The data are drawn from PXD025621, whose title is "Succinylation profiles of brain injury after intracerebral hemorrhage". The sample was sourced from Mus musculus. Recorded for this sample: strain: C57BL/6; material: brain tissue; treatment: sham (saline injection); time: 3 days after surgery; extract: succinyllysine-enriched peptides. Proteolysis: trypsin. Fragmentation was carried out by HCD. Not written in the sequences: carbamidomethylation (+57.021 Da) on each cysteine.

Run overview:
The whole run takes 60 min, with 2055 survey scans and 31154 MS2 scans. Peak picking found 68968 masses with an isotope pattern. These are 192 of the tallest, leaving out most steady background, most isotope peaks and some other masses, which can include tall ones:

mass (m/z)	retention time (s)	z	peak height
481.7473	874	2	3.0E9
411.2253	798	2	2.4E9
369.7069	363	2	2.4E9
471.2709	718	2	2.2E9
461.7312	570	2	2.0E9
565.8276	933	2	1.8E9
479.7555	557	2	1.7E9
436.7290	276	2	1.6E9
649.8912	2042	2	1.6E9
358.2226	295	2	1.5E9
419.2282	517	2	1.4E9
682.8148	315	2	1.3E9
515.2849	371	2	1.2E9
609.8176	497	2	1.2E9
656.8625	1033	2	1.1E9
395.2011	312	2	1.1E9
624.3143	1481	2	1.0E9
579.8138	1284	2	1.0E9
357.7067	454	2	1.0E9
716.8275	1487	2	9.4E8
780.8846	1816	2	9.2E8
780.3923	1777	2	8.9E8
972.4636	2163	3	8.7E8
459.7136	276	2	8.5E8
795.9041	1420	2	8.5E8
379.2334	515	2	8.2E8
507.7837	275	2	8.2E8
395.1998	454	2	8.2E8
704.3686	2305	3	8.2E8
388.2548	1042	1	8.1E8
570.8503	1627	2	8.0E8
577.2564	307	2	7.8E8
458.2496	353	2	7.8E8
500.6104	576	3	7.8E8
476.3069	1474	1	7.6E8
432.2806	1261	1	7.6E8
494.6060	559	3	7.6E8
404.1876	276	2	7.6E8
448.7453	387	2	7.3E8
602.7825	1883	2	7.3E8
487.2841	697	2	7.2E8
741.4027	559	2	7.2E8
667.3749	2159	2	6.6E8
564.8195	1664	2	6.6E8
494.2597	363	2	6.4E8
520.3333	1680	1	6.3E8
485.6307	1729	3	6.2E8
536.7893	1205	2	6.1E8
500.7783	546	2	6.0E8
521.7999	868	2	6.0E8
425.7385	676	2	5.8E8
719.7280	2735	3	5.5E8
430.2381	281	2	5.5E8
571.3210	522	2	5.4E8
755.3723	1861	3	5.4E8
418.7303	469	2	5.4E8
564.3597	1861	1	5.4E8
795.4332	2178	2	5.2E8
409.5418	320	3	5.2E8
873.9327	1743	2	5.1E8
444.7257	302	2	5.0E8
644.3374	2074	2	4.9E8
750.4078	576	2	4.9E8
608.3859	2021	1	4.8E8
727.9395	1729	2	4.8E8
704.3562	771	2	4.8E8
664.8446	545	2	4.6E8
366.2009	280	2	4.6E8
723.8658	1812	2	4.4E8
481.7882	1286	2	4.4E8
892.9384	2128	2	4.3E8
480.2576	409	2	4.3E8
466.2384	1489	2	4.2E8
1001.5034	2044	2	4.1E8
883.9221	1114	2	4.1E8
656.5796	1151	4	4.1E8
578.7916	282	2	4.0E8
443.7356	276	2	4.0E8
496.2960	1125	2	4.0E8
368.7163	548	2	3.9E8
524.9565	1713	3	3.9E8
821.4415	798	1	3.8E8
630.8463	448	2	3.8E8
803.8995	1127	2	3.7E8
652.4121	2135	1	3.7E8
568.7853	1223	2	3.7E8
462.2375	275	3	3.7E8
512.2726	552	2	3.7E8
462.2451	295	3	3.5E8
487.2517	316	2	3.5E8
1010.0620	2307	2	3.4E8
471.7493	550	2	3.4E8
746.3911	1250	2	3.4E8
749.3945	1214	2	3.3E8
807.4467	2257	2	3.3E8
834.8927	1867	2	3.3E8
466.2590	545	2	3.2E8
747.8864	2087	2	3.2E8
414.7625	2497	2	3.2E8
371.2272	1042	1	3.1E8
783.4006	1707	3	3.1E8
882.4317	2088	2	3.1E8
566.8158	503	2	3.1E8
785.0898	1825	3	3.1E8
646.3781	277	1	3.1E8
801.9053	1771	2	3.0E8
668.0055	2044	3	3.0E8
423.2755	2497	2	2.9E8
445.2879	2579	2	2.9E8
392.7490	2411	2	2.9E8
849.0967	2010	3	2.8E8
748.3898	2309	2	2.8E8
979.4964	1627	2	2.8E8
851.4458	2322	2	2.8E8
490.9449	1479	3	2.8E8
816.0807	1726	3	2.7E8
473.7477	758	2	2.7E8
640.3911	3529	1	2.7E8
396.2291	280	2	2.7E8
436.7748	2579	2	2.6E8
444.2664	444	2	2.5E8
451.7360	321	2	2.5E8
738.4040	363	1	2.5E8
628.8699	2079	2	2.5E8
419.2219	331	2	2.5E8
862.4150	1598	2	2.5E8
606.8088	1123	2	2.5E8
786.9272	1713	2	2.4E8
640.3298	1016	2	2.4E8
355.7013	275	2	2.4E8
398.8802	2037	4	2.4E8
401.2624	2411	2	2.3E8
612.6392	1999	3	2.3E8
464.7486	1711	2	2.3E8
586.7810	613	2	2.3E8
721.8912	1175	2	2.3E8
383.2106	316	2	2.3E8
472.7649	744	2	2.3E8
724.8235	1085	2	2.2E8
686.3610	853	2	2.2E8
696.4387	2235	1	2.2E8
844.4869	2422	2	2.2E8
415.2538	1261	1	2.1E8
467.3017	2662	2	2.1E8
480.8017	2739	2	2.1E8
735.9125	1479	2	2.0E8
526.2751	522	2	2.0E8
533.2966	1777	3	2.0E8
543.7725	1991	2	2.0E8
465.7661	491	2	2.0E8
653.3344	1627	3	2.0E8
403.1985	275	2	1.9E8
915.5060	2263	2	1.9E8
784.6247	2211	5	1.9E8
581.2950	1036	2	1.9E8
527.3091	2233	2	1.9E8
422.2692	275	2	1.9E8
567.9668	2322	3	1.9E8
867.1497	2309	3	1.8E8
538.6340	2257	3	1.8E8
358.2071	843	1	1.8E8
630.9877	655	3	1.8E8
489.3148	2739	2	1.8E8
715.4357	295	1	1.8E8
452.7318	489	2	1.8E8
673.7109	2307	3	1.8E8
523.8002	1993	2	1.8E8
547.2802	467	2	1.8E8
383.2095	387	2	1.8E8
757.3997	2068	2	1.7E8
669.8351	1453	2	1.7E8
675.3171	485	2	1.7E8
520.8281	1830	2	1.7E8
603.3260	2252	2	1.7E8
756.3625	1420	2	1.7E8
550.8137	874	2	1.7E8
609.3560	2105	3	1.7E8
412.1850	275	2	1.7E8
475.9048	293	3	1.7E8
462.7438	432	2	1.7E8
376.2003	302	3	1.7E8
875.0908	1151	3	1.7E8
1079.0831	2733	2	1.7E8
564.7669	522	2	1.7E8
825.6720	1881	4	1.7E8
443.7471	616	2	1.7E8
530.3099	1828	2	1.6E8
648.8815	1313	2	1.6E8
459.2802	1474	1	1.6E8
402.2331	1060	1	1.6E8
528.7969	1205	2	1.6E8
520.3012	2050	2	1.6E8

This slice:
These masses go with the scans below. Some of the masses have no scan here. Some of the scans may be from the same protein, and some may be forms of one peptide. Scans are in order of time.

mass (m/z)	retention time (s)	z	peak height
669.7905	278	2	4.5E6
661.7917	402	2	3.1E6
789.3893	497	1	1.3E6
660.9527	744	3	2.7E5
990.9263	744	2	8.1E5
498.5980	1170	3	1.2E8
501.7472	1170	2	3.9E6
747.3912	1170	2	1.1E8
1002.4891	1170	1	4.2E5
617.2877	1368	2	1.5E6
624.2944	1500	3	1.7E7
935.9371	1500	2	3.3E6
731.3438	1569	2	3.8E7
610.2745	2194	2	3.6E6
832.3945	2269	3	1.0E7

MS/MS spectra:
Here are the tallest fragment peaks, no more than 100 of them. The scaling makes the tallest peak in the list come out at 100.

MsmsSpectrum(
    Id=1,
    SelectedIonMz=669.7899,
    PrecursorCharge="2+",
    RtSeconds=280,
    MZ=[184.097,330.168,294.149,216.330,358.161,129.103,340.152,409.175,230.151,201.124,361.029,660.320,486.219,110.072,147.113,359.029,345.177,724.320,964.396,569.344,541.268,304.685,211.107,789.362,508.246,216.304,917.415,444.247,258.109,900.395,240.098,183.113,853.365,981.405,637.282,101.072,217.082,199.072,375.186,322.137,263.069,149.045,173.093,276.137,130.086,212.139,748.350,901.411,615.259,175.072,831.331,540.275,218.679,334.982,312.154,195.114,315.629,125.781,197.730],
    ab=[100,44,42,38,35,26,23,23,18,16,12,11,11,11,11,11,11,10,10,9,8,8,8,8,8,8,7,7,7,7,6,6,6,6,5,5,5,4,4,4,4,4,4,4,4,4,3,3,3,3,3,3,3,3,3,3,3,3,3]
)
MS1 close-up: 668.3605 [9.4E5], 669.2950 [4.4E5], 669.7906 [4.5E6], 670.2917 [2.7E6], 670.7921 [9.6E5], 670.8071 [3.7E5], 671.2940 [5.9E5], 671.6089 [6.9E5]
Leading candidate: K[Succinyl]EQESEVDM[Oxidation]K - almost certain
Protein: NADH dehydrogenase [ubiquinone] iron-sulfur protein 8, mitochondrial (Ndufs8, Q8K3J1)
Fragment annotation:
  101.072 imm Q
  129.103 y1-H2O+
  130.086 y1-NH3+
  147.113 y1+
  201.124 a1+
  230.151 y2-CH4SO+
  276.137 y2-H2O+
  294.149 y2+
  330.168 a2+
  340.152 b2-H2O+
  345.177 y3-CH4SO+
  358.161 b2+
  409.175 y3+
  444.247 y4-CH4SO+
  486.219 b3+
  508.246 y4+
  615.259 b4+
  637.282 y5+
  660.320 y6-CH4SO+
  724.320 y6+
  789.362 y7-CH4SO+
  831.331 b6+
  853.365 y7+
  917.415 y8-CH4SO+
  964.396 y8-NH3+
  981.405 y8+

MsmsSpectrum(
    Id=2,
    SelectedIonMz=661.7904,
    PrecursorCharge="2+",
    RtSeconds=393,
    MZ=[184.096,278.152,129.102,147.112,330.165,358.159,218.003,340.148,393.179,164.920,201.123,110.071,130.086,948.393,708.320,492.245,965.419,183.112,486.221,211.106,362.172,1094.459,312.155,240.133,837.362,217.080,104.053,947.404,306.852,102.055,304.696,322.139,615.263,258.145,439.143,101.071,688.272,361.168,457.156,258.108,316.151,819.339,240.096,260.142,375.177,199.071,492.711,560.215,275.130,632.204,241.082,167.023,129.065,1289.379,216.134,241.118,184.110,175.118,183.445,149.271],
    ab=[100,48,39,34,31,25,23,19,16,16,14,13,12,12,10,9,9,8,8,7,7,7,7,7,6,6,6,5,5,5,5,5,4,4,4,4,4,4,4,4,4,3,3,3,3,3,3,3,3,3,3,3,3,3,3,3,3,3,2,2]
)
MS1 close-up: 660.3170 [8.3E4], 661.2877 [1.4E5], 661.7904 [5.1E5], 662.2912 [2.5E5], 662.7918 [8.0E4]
Compared with scan 1, this peptide measures about 16.00 Da lighter. Shared peaks include scan 1's b2+, b3+, b4+ and y1+. Moved by the same mass: that scan's y2+ to 278.152, y3+ to 393.179, y4+ to 492.245, y6+ to 708.320, y7+ to 837.362.
Leading candidate: K[Succinyl]EQESEVDMK - almost certain
Protein: NADH dehydrogenase [ubiquinone] iron-sulfur protein 8, mitochondrial (Ndufs8, Q8K3J1)
Fragment annotation:
  101.071 imm Q
  102.055 imm E
  104.053 imm M
  129.102 y1-H2O+
  130.086 y1-NH3+
  147.112 y1+
  199.071 int. ES-H2O
  201.123 a1+
  217.080 int. ES
  240.096 int. EQ-H2O
  258.108 int. EQ
  260.142 y2-H2O+
  278.152 y2+
  316.151 int. SEV
  330.165 a2+
  340.148 b2-H2O+
  358.159 b2+
  393.179 y3+
  486.221 b3+
  492.245 y4+
  615.263 b4+
  708.320 y6+
  837.362 y7+
  947.404 y8-H2O+
  948.393 y8-NH3+
  965.419 y8+
  1094.459 y9+

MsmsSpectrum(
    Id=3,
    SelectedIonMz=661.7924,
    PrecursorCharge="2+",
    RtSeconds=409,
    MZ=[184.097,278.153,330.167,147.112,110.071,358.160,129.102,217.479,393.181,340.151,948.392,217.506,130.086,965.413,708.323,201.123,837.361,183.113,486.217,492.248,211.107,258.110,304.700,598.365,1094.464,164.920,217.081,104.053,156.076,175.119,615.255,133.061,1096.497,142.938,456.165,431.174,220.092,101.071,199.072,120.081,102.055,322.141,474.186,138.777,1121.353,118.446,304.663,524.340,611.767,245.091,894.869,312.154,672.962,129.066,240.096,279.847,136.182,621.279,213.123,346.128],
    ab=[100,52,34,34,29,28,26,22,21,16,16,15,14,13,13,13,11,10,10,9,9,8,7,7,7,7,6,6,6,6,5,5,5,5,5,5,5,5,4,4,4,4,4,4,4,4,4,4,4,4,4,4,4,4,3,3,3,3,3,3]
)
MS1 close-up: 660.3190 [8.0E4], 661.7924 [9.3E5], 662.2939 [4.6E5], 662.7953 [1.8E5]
Same precursor as scan 2 and at about the same time. Recurring here: scan 2's y1+, y2+, y3+, y4+, y6+, y7+, y8+ and y9+.
Leading candidate: K[Succinyl]EQESEVDMK - almost certain
Protein: NADH dehydrogenase [ubiquinone] iron-sulfur protein 8, mitochondrial (Ndufs8, Q8K3J1)
Fragment annotation:
  101.071 imm Q
  102.055 imm E
  104.053 imm M
  129.102 y1-H2O+
  130.086 y1-NH3+
  147.112 y1+
  199.072 int. ES-H2O
  201.123 a1+
  217.081 int. ES
  240.096 int. EQ-H2O
  258.110 int. EQ
  278.153 y2+
  330.167 a2+
  340.151 b2-H2O+
  358.160 b2+
  393.181 y3+
  431.174 int. SEVD
  486.217 b3+
  492.248 y4+
  615.255 b4+
  621.279 y5+
  708.323 y6+
  837.361 y7+
  948.392 y8-NH3+
  965.413 y8+
  1094.464 y9+

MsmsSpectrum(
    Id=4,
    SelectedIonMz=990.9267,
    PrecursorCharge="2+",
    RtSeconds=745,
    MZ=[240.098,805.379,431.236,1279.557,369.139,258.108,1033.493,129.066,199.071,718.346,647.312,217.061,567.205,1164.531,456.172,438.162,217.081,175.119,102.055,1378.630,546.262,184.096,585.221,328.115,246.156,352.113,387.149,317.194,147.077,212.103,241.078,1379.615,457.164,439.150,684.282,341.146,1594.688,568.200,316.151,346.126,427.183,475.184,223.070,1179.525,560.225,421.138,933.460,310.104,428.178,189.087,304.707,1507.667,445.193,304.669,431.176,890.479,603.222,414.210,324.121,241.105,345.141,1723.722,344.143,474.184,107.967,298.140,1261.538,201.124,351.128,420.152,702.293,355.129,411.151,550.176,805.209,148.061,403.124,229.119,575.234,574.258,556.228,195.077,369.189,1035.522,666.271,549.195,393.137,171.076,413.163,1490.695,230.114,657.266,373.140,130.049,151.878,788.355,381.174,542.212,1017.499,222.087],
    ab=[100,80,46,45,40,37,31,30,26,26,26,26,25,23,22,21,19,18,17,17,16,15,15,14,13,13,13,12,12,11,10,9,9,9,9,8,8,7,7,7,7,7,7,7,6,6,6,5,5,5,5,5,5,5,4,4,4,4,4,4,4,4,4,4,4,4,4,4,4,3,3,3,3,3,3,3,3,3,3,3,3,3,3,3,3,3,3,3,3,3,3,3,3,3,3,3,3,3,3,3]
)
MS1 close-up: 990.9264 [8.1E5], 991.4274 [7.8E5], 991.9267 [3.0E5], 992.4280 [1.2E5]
Leading candidate: EQESEVDMK[Succinyl]SATDNAAR - almost certain
Protein: NADH dehydrogenase [ubiquinone] iron-sulfur protein 8, mitochondrial (Ndufs8, Q8K3J1)
Fragment annotation:
  102.055 a1+
  175.119 y1+
  189.087 int. ES-CO
  199.071 int. ES-H2O
  201.124 int. EV-CO
  217.081 int. ES
  229.119 int. EV
  230.114 a2+
  240.098 b2-H2O+
  241.078 b2-NH3+
  246.156 y2+
  258.108 b2+
  298.140 int. K[Succinyl]S-H2O
  316.151 int. K[Succinyl]S
  317.194 y3+
  328.115 int. ESE-H2O
  344.143 int. EVD
  345.141 int. QES
  346.126 int. ESE
  369.139 b3-H2O+
  387.149 b3+
  414.210 y4-NH3+
  431.176 int. SEVD
  431.236 y4+
  445.193 int. ESEV
  456.172 b4-H2O+
  474.184 b4+
  475.184 int. DMK[Succinyl]
  546.262 y5+
  574.258 y10-NH3++
  575.234 a5+
  585.221 b5-H2O+
  603.222 b5+
  647.312 y6+
  684.282 b6-H2O+
  702.293 b6+
  718.346 y7+
  788.355 y8-NH3+
  805.379 y8+
  1033.493 y9+
  1164.531 y10+
  1261.538 y11-H2O+
  1279.557 y11+
  1378.630 y12+
  1507.667 y13+
  1594.688 y14+

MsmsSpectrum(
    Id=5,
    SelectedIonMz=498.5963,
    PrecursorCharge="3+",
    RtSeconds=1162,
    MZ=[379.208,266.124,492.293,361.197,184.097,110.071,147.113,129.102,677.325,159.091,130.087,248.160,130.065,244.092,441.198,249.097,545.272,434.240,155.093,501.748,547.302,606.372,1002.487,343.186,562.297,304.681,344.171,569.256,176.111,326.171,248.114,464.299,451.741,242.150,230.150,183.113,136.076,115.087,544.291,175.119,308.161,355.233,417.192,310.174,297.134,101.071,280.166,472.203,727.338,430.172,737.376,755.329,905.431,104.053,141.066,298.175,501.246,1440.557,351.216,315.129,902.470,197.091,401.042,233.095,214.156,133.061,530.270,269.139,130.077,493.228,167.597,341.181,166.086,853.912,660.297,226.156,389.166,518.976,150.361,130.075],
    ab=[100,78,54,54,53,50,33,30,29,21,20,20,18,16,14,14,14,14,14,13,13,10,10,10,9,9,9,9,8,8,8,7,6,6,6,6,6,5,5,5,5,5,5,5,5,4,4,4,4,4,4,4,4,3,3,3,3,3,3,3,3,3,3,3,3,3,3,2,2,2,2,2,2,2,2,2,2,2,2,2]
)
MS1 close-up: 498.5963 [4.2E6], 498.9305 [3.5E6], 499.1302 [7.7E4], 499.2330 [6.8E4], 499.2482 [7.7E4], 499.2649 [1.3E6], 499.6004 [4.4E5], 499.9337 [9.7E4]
Leading candidate: HQILPK[Succinyl]DQWTK - almost certain
Protein: Cytochrome b-c1 complex subunit 7 (Uqcrb, Q9D855)
Fragment annotation:
  101.071 imm Q
  110.071 imm H
  129.102 y1-H2O+
  130.087 y1-NH3+
  147.113 y1+
  159.091 imm W
  214.156 int. QI-CO
  230.150 y2-H2O+
  242.150 int. QI
  244.092 int. DQ
  248.114 b2-H2O+
  248.160 y2+
  249.097 b2-NH3+
  266.124 b2+
  298.175 int. PK[Succinyl]-CO
  326.171 int. PK[Succinyl]
  351.216 a3+
  355.233 int. QIL
  361.197 b3-H2O+
  379.208 b3+
  430.172 int. DQW
  434.240 y3+
  441.198 int. PK[Succinyl]D
  464.299 a4+
  472.203 int. K[Succinyl]DQ
  492.293 b4+
  501.748 y7++
  544.291 y4-H2O+
  545.272 y4-NH3+
  562.297 y4+
  569.256 int. PK[Succinyl]DQ
  660.297 y5-NH3+
  677.325 y5+
  905.431 y6+
  1002.487 y7+

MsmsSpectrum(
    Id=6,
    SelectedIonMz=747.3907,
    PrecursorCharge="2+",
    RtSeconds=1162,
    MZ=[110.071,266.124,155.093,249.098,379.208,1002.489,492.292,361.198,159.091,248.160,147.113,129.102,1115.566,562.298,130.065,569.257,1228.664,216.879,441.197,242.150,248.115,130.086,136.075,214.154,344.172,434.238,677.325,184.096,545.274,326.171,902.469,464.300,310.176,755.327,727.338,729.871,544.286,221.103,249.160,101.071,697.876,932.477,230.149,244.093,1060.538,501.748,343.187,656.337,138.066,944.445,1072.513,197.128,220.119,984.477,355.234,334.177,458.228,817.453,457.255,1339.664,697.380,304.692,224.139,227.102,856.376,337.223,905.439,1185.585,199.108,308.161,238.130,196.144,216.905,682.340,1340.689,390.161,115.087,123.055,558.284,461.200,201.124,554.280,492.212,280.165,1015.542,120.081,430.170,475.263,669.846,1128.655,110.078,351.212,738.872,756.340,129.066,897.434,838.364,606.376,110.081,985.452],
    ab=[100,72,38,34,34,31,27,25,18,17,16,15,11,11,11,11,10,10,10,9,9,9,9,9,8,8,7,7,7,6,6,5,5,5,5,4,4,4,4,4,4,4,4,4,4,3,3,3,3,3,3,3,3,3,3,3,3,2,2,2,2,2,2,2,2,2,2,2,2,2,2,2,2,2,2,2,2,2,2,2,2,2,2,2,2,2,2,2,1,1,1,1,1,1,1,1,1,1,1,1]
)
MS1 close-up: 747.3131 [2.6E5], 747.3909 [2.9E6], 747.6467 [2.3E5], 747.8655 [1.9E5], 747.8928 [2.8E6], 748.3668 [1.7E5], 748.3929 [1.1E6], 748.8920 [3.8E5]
Same neutral mass as scan 5, at another charge and at about the same time. Shared peaks include that scan's y1+, y2+, y3+, y4+, y5+, y6+, y7+ and y7++.
Leading candidate: HQILPK[Succinyl]DQWTK - almost certain
Protein: Cytochrome b-c1 complex subunit 7 (Uqcrb, Q9D855)
Fragment annotation:
  101.071 imm Q
  110.071 imm H
  129.102 y1-H2O+
  130.086 y1-NH3+
  147.113 y1+
  159.091 imm W
  214.154 int. QI-CO
  230.149 y2-H2O+
  238.130 a2+
  242.150 int. QI
  244.093 int. DQ
  248.115 b2-H2O+
  248.160 y2+
  249.098 b2-NH3+
  266.124 b2+
  326.171 int. PK[Succinyl]
  351.212 a3+
  355.234 int. QIL
  361.198 b3-H2O+
  379.208 b3+
  430.170 int. DQW
  434.238 y3+
  441.197 int. PK[Succinyl]D
  458.228 b7-NH3++
  464.300 a4+
  475.263 b4-NH3+
  492.292 b4+
  501.748 y7++
  544.286 y4-H2O+
  545.274 y4-NH3+
  554.280 int. LPK[Succinyl]D
  558.284 y8++
  562.298 y4+
  569.257 int. PK[Succinyl]DQ
  677.325 y5+
  738.872 precursor-NH3++
  817.453 b6+
  856.376 int. PK[Succinyl]DQWT
  905.439 y6+
  932.477 b7+
  984.477 y7-H2O+
  985.452 y7-NH3+
  1002.489 y7+
  1060.538 b8+
  1115.566 y8+
  1228.664 y9+

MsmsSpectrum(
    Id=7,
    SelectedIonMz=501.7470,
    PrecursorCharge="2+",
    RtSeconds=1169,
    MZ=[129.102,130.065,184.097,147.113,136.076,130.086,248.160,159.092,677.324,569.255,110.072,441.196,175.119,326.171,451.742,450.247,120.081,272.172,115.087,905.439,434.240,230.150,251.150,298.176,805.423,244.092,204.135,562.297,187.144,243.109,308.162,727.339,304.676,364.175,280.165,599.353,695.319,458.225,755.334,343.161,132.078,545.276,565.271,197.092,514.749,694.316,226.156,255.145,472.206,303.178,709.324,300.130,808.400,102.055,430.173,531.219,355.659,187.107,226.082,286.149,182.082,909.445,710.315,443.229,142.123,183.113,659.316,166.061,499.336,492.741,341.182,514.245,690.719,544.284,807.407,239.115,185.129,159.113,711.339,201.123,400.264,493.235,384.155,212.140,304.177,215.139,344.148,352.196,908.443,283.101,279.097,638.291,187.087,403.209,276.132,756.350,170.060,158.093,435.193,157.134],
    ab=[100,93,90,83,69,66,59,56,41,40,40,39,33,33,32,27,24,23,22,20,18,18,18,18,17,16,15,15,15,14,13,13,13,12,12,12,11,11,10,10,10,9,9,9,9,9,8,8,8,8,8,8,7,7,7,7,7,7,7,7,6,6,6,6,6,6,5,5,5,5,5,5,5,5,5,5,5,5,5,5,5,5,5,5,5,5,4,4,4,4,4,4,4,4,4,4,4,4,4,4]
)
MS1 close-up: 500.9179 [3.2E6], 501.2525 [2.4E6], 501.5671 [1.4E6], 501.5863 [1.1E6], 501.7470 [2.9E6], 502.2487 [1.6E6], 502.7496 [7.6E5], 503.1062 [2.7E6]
Against scan 6, this peptide measures about 491.29 Da lighter. The two peak together, so the shorter may have broken off the longer in the ion source. Shared peaks include that scan's y1+, y2+, y3+, y4+, y5+ and y6+. Moved by the same mass: that scan's b6+ to 326.171 (b2+ here), b7+ to 441.196 (b3+ here), b8+ to 569.255 (b4+ here).
Leading candidate: PK[Succinyl]DQWTK - highly likely
Protein: Cytochrome b-c1 complex subunit 7 (Uqcrb, Q9D855)
Fragment annotation:
  129.102 y1-H2O+
  130.086 y1-NH3+
  147.113 y1+
  159.092 imm W
  230.150 y2-H2O+
  248.160 y2+
  298.176 a2+
  308.162 b2-H2O+
  326.171 b2+
  430.173 int. DQW
  434.240 y3+
  441.196 b3+
  472.206 int. K[Succinyl]DQ
  492.741 precursor-H2O++
  493.235 precursor-NH3++
  531.219 int. DQWT
  544.284 y4-H2O+
  545.276 y4-NH3+
  562.297 y4+
  569.255 b4+
  659.316 y5-H2O+
  677.324 y5+
  727.339 a5+
  755.334 b5+
  905.439 y6+

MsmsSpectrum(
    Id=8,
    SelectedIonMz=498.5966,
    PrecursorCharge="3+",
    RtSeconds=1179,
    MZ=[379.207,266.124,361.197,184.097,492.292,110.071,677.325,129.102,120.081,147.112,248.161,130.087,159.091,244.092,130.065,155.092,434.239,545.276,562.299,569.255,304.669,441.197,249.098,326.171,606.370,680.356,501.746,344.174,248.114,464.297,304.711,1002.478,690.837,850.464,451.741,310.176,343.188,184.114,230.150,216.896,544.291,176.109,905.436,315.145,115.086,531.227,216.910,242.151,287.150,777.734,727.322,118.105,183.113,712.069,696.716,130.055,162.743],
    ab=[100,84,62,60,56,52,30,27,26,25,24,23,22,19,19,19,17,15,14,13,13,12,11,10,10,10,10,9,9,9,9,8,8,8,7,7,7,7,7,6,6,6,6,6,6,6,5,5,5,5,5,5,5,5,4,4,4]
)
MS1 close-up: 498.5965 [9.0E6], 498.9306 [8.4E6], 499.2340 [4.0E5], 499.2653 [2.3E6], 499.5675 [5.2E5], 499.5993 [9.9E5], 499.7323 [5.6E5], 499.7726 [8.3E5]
Same precursor as scan 5 and at about the same time. Shared peaks include that scan's y1+, y2+, y3+, y4+, y5+, y6+, y7+ and y7++.
Leading candidate: HQILPK[Succinyl]DQWTK - almost certain
Protein: Cytochrome b-c1 complex subunit 7 (Uqcrb, Q9D855)
Fragment annotation:
  110.071 imm H
  129.102 y1-H2O+
  130.087 y1-NH3+
  147.112 y1+
  159.091 imm W
  230.150 y2-H2O+
  242.151 int. QI
  244.092 int. DQ
  248.114 b2-H2O+
  248.161 y2+
  249.098 b2-NH3+
  266.124 b2+
  287.150 int. QW-CO
  315.145 int. QW
  326.171 int. PK[Succinyl]
  361.197 b3-H2O+
  379.207 b3+
  434.239 y3+
  441.197 int. PK[Succinyl]D
  464.297 a4+
  492.292 b4+
  501.746 y7++
  544.291 y4-H2O+
  545.276 y4-NH3+
  562.299 y4+
  569.255 int. PK[Succinyl]DQ
  677.325 y5+
  905.436 y6+
  1002.478 y7+

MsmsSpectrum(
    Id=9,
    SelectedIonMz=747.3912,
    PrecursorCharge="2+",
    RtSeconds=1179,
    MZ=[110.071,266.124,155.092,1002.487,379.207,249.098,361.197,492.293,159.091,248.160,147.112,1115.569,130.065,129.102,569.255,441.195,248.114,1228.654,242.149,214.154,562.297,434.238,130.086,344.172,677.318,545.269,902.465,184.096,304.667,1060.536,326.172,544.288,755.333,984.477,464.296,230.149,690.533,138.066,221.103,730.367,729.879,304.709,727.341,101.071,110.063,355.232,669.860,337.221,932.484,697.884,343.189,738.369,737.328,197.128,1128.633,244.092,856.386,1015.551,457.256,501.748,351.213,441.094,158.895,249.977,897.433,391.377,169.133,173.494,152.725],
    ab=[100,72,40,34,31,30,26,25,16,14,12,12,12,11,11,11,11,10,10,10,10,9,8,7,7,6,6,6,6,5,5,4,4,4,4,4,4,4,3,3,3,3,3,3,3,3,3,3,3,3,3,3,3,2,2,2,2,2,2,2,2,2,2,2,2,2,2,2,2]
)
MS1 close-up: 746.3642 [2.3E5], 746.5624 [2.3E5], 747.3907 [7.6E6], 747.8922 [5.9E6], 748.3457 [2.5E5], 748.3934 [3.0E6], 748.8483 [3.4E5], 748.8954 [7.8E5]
The same neutral mass as scan 8, in a different charge state and at about the same time. Shared peaks include scan 8's b4+, y1+, y2+, y3+, y4+, y5+, y7+ and y7++.
Leading candidate: HQILPK[Succinyl]DQWTK - almost certain
Protein: Cytochrome b-c1 complex subunit 7 (Uqcrb, Q9D855)
Fragment annotation:
  101.071 imm Q
  110.071 imm H
  129.102 y1-H2O+
  130.086 y1-NH3+
  147.112 y1+
  159.091 imm W
  214.154 int. QI-CO
  230.149 y2-H2O+
  242.149 int. QI
  244.092 int. DQ
  248.114 b2-H2O+
  248.160 y2+
  249.098 b2-NH3+
  266.124 b2+
  326.172 int. PK[Succinyl]
  351.213 a3+
  355.232 int. QIL
  361.197 b3-H2O+
  379.207 b3+
  434.238 y3+
  441.195 int. PK[Succinyl]D
  464.296 a4+
  492.293 b4+
  501.748 y7++
  544.288 y4-H2O+
  545.269 y4-NH3+
  562.297 y4+
  569.255 int. PK[Succinyl]DQ
  669.860 y10-H2O++
  677.318 y5+
  755.333 int. PK[Succinyl]DQW
  856.386 int. PK[Succinyl]DQWT
  932.484 b7+
  984.477 y7-H2O+
  1002.487 y7+
  1060.536 b8+
  1115.569 y8+
  1228.654 y9+

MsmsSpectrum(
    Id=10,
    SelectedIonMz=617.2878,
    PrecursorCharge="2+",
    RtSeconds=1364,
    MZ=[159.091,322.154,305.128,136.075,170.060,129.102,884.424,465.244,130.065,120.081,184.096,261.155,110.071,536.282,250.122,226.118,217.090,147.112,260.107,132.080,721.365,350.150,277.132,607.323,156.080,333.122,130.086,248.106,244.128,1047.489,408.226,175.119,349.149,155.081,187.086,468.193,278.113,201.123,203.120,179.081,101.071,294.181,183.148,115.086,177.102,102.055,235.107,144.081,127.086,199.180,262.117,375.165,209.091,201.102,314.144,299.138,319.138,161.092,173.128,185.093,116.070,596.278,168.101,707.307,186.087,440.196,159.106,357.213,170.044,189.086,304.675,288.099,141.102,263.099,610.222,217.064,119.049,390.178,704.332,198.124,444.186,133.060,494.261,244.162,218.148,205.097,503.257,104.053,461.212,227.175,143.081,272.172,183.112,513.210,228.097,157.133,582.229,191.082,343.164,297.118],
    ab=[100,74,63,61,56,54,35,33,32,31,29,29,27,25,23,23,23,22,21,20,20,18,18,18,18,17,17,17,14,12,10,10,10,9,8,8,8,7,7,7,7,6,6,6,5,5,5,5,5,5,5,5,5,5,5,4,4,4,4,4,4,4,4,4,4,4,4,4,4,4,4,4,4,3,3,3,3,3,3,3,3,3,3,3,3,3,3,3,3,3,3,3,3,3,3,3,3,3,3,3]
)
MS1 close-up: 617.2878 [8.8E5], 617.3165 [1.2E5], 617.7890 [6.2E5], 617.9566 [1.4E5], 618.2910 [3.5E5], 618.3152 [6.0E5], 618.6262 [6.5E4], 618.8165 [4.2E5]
Leading candidate: WYYNAAGFNK - almost certain
Protein: Cytochrome b-c1 complex subunit 7 (Uqcrb, Q9D855)
Fragment annotation:
  115.086 int. AA-CO
  120.081 imm F
  129.102 y1-H2O+
  130.086 y1-NH3+
  136.075 imm Y
  143.081 int. AA
  147.112 y1+
  159.091 imm W
  177.102 int. GF-CO
  186.087 int. NA
  205.097 int. GF
  244.128 y2-NH3+
  261.155 y2+
  262.117 int. FN
  278.113 int. YN
  314.144 int. NAAG
  319.138 int. GFN
  322.154 a2+
  349.149 int. YNA
  350.150 b2+
  390.178 int. AGFN
  408.226 y3+
  465.244 y4+
  513.210 b3+
  536.282 y5+
  607.323 y6+
  610.222 b4-NH3+
  704.332 y7-NH3+
  721.365 y7+
  884.424 y8+
  1047.489 y9+

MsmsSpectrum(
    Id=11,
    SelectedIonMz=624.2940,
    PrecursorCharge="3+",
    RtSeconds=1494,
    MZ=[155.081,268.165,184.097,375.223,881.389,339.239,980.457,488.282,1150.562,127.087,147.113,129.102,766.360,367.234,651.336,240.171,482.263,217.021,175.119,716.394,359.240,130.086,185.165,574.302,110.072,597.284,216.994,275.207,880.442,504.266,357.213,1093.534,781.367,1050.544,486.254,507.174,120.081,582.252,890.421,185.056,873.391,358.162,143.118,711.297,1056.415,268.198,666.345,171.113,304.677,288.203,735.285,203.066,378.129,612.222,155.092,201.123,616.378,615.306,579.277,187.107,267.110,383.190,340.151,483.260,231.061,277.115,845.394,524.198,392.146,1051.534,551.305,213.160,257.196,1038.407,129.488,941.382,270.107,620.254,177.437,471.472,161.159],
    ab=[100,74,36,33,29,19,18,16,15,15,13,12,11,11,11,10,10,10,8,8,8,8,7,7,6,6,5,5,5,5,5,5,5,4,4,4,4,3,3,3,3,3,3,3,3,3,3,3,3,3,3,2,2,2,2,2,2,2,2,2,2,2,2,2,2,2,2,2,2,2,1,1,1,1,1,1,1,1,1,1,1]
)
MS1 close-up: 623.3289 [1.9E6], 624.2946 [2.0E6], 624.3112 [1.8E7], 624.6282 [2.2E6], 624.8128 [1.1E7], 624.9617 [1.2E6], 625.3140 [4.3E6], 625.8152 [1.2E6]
Leading candidate: DDTLHETEDVK[Succinyl]EAIR - highly likely
Protein: Cytochrome b-c1 complex subunit 7 (Uqcrb, Q9D855)
Fragment annotation:
  110.072 imm H
  175.119 y1+
  203.066 a2+
  231.061 b2+
  288.203 y2+
  359.240 y3+
  488.282 y4+
  582.252 b5+
  711.297 b6+
  716.394 y5+
  941.382 b8+
  1038.407 b9-H2O+
  1056.415 b9+

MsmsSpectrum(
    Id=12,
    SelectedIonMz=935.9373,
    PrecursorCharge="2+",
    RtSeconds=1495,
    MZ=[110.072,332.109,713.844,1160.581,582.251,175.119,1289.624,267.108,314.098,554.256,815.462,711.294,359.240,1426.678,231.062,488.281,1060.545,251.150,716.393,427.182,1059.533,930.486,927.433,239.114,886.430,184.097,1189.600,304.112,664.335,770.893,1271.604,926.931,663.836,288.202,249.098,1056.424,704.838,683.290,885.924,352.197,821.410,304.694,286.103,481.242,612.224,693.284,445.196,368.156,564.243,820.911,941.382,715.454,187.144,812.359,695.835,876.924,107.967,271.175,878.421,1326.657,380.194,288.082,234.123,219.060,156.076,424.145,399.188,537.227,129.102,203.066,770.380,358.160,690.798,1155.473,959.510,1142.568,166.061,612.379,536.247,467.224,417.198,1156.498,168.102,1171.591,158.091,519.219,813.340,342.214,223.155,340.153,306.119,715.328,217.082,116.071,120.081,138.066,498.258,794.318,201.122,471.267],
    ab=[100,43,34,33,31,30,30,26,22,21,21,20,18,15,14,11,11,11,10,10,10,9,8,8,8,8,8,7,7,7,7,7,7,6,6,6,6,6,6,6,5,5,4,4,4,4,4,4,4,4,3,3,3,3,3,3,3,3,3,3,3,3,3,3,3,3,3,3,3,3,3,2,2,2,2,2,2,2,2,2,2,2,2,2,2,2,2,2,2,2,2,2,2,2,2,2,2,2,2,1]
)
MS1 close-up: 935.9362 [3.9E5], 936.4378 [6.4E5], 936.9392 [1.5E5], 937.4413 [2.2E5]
The same neutral mass as scan 11, at another charge and at about the same time. Shared peaks include that scan's b6+, b8+, b9+, y1+, y2+, y3+, y4+ and y5+.
Leading candidate: DDTLHETEDVK[Succinyl]EAIR - almost certain
Protein: Cytochrome b-c1 complex subunit 7 (Uqcrb, Q9D855)
Fragment annotation:
  110.072 imm H
  158.091 y1-NH3+
  175.119 y1+
  203.066 a2+
  217.082 int. DT
  223.155 int. LH-CO
  231.062 b2+
  239.114 int. HE-CO
  249.098 int. HE-H2O
  251.150 int. LH
  267.108 int. HE
  271.175 y2-NH3+
  288.202 y2+
  304.112 a3+
  314.098 b3-H2O+
  332.109 b3+
  342.214 y3-NH3+
  352.197 int. TLH
  358.160 int. K[Succinyl]E
  359.240 y3+
  368.156 int. HET
  380.194 int. LHE
  417.198 a4+
  427.182 b4-H2O+
  445.196 b4+
  467.224 int. DTLH
  481.242 int. TLHE
  488.281 y4+
  554.256 a5+
  564.243 b5-H2O+
  582.251 b5+
  683.290 b11-H2O++
  693.284 b6-H2O+
  704.838 y11-H2O++
  711.294 b6+
  713.844 y11++
  716.393 y5+
  770.380 y12++
  815.462 y6+
  820.911 y13++
  821.410 y13++ isotope
  878.421 y14++
  926.931 precursor-H2O++
  927.433 precursor-NH3++
  930.486 y7+
  941.382 b8+
  1056.424 b9+
  1059.533 y8+
  1060.545 y8+ isotope
  1142.568 y9-H2O+
  1155.473 b10+
  1160.581 y9+
  1271.604 y10-H2O+
  1289.624 y10+
  1426.678 y11+

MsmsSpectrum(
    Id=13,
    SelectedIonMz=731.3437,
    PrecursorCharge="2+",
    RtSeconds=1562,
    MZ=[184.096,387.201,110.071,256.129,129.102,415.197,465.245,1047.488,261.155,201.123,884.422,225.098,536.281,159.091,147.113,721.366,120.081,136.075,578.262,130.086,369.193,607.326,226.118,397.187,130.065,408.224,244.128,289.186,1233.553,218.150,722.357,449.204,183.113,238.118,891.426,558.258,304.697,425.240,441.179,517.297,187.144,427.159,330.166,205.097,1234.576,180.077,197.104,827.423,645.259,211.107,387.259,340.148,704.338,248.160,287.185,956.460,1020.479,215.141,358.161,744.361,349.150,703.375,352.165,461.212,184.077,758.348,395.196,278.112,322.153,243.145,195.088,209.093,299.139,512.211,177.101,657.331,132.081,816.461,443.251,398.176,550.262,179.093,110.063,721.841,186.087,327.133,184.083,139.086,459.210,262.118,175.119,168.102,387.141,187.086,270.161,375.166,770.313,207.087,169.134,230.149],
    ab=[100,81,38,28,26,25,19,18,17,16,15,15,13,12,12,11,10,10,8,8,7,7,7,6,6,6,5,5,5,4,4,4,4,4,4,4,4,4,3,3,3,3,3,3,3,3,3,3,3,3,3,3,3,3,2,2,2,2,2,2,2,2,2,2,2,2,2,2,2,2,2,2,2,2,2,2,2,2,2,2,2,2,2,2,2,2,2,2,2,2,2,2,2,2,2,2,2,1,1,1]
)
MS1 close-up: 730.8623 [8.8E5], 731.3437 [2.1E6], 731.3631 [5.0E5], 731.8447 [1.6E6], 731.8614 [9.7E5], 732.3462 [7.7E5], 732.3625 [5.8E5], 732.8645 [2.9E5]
Compared with scan 10, the neutral mass is about 228.11 Da heavier. The peaks in common include scan 10's y1+, y2+, y3+, y4+, y5+, y7+, y8+ and y9+. Moved by the same mass: scan 10's b2+ to 578.262 (b3+ here).
Leading candidate: K[Succinyl]WYYNAAGFNK - almost certain
Protein: Cytochrome b-c1 complex subunit 7 (Uqcrb, Q9D855)
Fragment annotation:
  120.081 imm F
  129.102 y1-H2O+
  130.086 y1-NH3+
  136.075 imm Y
  147.113 y1+
  159.091 imm W
  177.101 int. GF-CO
  186.087 int. NA
  201.123 a1+
  205.097 int. GF
  243.145 y2-H2O+
  244.128 y2-NH3+
  261.155 y2+
  262.118 int. FN
  278.112 int. YN
  299.139 int. YY-CO
  327.133 int. YY
  349.150 int. YNA
  387.201 a2+
  397.187 b2-H2O+
  408.224 y3+
  415.197 b2+
  441.179 int. YYN
  465.245 y4+
  512.211 int. YYNA
  536.281 y5+
  550.262 a3+
  578.262 b3+
  704.338 y7-NH3+
  721.366 y7+
  884.422 y8+
  1047.488 y9+

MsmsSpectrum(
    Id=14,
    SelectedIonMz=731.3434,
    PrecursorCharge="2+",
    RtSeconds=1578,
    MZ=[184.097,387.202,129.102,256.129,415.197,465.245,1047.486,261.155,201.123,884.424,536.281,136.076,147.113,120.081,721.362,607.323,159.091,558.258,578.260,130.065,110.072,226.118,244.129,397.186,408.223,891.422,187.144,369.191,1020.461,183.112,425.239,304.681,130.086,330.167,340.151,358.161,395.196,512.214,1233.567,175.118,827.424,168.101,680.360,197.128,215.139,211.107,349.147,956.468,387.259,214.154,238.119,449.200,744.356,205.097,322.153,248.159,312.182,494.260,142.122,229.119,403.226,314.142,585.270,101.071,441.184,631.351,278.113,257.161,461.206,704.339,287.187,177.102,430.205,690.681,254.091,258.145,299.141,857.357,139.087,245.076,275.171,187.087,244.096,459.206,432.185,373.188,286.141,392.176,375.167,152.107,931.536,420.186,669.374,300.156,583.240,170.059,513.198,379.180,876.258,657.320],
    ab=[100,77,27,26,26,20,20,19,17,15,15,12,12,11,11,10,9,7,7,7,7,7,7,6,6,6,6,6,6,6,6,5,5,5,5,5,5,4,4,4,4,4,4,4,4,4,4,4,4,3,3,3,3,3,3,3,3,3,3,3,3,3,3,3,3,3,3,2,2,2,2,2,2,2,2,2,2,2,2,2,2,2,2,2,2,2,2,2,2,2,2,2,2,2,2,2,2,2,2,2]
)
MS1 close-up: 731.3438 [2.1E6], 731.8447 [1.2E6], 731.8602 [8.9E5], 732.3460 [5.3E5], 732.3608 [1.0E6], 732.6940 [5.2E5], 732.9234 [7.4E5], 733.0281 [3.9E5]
Same precursor as scan 13 and at about the same time. Shared peaks include scan 13's y1+, y2+, y3+, y4+, y5+, y7+, y8+ and y9+.
Leading candidate: K[Succinyl]WYYNAAGFNK - almost certain
Protein: Cytochrome b-c1 complex subunit 7 (Uqcrb, Q9D855)
Fragment annotation:
  120.081 imm F
  129.102 y1-H2O+
  130.086 y1-NH3+
  136.076 imm Y
  147.113 y1+
  159.091 imm W
  177.102 int. GF-CO
  201.123 a1+
  205.097 int. GF
  244.129 y2-NH3+
  261.155 y2+
  278.113 int. YN
  349.147 int. YNA
  387.202 a2+
  397.186 b2-H2O+
  408.223 y3+
  415.197 b2+
  420.186 int. YNAA
  465.245 y4+
  512.214 int. YYNA
  536.281 y5+
  578.260 b3+
  607.323 y6+
  704.339 y7-NH3+
  721.362 y7+
  884.424 y8+
  1047.486 y9+
  1233.567 y10+

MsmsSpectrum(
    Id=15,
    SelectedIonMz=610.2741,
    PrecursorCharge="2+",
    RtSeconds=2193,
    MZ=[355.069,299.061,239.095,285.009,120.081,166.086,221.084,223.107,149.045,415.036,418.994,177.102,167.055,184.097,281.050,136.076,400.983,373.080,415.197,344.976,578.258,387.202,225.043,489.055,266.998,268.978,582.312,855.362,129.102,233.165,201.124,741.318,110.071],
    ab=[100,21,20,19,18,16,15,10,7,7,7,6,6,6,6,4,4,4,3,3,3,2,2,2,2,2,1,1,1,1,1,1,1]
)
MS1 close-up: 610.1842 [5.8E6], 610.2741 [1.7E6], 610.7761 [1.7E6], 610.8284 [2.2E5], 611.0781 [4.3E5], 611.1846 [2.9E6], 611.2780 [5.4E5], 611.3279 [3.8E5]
Relative to scan 14, this peptide measures about 242.14 Da lighter. The peaks in common include scan 14's b2+ and b3+. Shifted by that mass: that scan's y3+ to 166.086 (y1+ here), y4+ to 223.107 (y2+ here).
Leading candidate: K[Succinyl]WYYNAAGF - more likely than not
Protein: Cytochrome b-c1 complex subunit 7 (Uqcrb, Q9D855), if the peptide is right
Fragment annotation:
  120.081 imm F
  136.076 imm Y
  166.086 y1+
  201.124 a1+
  223.107 y2+
  387.202 a2+
  415.197 b2+
  578.258 b3+
  741.318 b4+
  855.362 b5+

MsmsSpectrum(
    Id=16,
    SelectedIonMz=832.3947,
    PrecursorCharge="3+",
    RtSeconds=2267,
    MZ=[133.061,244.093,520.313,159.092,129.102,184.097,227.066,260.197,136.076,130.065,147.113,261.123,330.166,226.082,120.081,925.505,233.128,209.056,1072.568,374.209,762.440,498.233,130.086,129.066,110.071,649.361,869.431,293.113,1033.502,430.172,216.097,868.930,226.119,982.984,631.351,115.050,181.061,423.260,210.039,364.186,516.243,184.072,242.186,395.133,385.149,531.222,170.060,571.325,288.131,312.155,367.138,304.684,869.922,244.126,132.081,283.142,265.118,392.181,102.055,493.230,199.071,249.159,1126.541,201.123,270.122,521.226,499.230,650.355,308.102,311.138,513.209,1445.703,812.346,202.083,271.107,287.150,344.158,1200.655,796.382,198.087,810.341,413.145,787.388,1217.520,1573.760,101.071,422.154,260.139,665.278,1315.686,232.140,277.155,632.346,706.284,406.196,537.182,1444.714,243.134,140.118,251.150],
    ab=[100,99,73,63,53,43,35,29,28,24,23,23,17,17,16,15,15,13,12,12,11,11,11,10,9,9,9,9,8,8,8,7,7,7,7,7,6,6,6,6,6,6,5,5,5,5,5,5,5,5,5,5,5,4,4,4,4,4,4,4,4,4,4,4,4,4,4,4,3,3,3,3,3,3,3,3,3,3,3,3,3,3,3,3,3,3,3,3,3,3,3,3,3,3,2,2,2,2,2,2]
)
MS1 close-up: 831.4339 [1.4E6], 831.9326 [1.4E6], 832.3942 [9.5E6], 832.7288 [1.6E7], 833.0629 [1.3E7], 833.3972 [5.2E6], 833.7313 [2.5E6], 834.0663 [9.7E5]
Leading candidate: DQWTK[Succinyl]YEEDKFYLEPYLK - almost certain
Protein: Cytochrome b-c1 complex subunit 7 (Uqcrb, Q9D855)
Fragment annotation:
  101.071 imm Q
  102.055 imm E
  120.081 imm F
  129.102 y1-H2O+
  130.086 y1-NH3+
  136.076 imm Y
  147.113 y1+
  159.092 imm W
  216.097 a2+
  226.082 b2-H2O+
  227.066 b2-NH3+
  233.128 int. PY-CO
  242.186 y2-H2O+
  243.134 int. LE
  244.093 b2+
  249.159 int. YL-CO
  260.197 y2+
  261.123 int. PY
  265.118 int. YE-CO
  277.155 int. YL
  283.142 int. FY-CO
  293.113 int. YE
  311.138 int. FY
  312.155 int. TK[Succinyl]-H2O
  330.166 int. TK[Succinyl]
  364.186 int. K[Succinyl]Y-CO
  374.209 int. PYL
  392.181 int. K[Succinyl]Y
  406.196 int. YLE
  413.145 b3-NH3+
  422.154 int. YEE
  423.260 y3+
  430.172 b3+
  493.230 int. TK[Succinyl]Y
  498.233 int. WTK[Succinyl]-H2O
  513.209 b4-H2O+
  516.243 int. WTK[Succinyl]
  520.313 y4+
  521.226 int. K[Succinyl]YE
  531.222 b4+
  537.182 int. YEED
  631.351 y5-H2O+
  649.361 y5+
  762.440 y6+
  787.388 y12++
  868.930 y13++
  869.431 y13++ isotope
  925.505 y7+
  982.984 y14++
  1033.502 y15++
  1072.568 y8+
  1126.541 y16++
  1200.655 y9+
  1315.686 y10+
  1444.714 y11+
  1573.760 y12+

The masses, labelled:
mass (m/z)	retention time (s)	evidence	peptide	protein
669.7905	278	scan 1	K[Succinyl]EQESEVDM[Oxidation]K	Ndufs8
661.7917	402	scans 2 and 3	K[Succinyl]EQESEVDMK	Ndufs8
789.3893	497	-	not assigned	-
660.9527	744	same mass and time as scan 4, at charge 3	EQESEVDMK[Succinyl]SATDNAAR	Ndufs8
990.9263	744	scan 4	EQESEVDMK[Succinyl]SATDNAAR	Ndufs8
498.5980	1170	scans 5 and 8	HQILPK[Succinyl]DQWTK	Uqcrb
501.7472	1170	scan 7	PK[Succinyl]DQWTK	Uqcrb
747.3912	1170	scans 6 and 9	HQILPK[Succinyl]DQWTK	Uqcrb
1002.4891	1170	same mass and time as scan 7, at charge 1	PK[Succinyl]DQWTK	Uqcrb
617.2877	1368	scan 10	WYYNAAGFNK	Uqcrb
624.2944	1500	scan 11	DDTLHETEDVK[Succinyl]EAIR	Uqcrb
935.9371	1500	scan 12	DDTLHETEDVK[Succinyl]EAIR	Uqcrb
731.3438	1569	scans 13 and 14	K[Succinyl]WYYNAAGFNK	Uqcrb
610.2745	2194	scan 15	K[Succinyl]WYYNAAGF (uncertain)	Uqcrb, if the peptide is right
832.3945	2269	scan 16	DQWTK[Succinyl]YEEDKFYLEPYLK	Uqcrb

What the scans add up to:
- Scans 1, 2, 3 and 4: 2 peptides of NADH dehydrogenase [ubiquinone] iron-sulfur protein 8, mitochondrial (Ndufs8, Q8K3J1). These scans cover residues 42-59 of its 212 residues.
- Scans 5, 6, 7, 8, 9, 10, 11, 12, 13, 14 and 16: 6 peptides of Cytochrome b-c1 complex subunit 7 (Uqcrb, Q9D855). These scans cover residues 19-29, 35-49 and 73-96 of its 111 residues. Scan 15 may belong here too.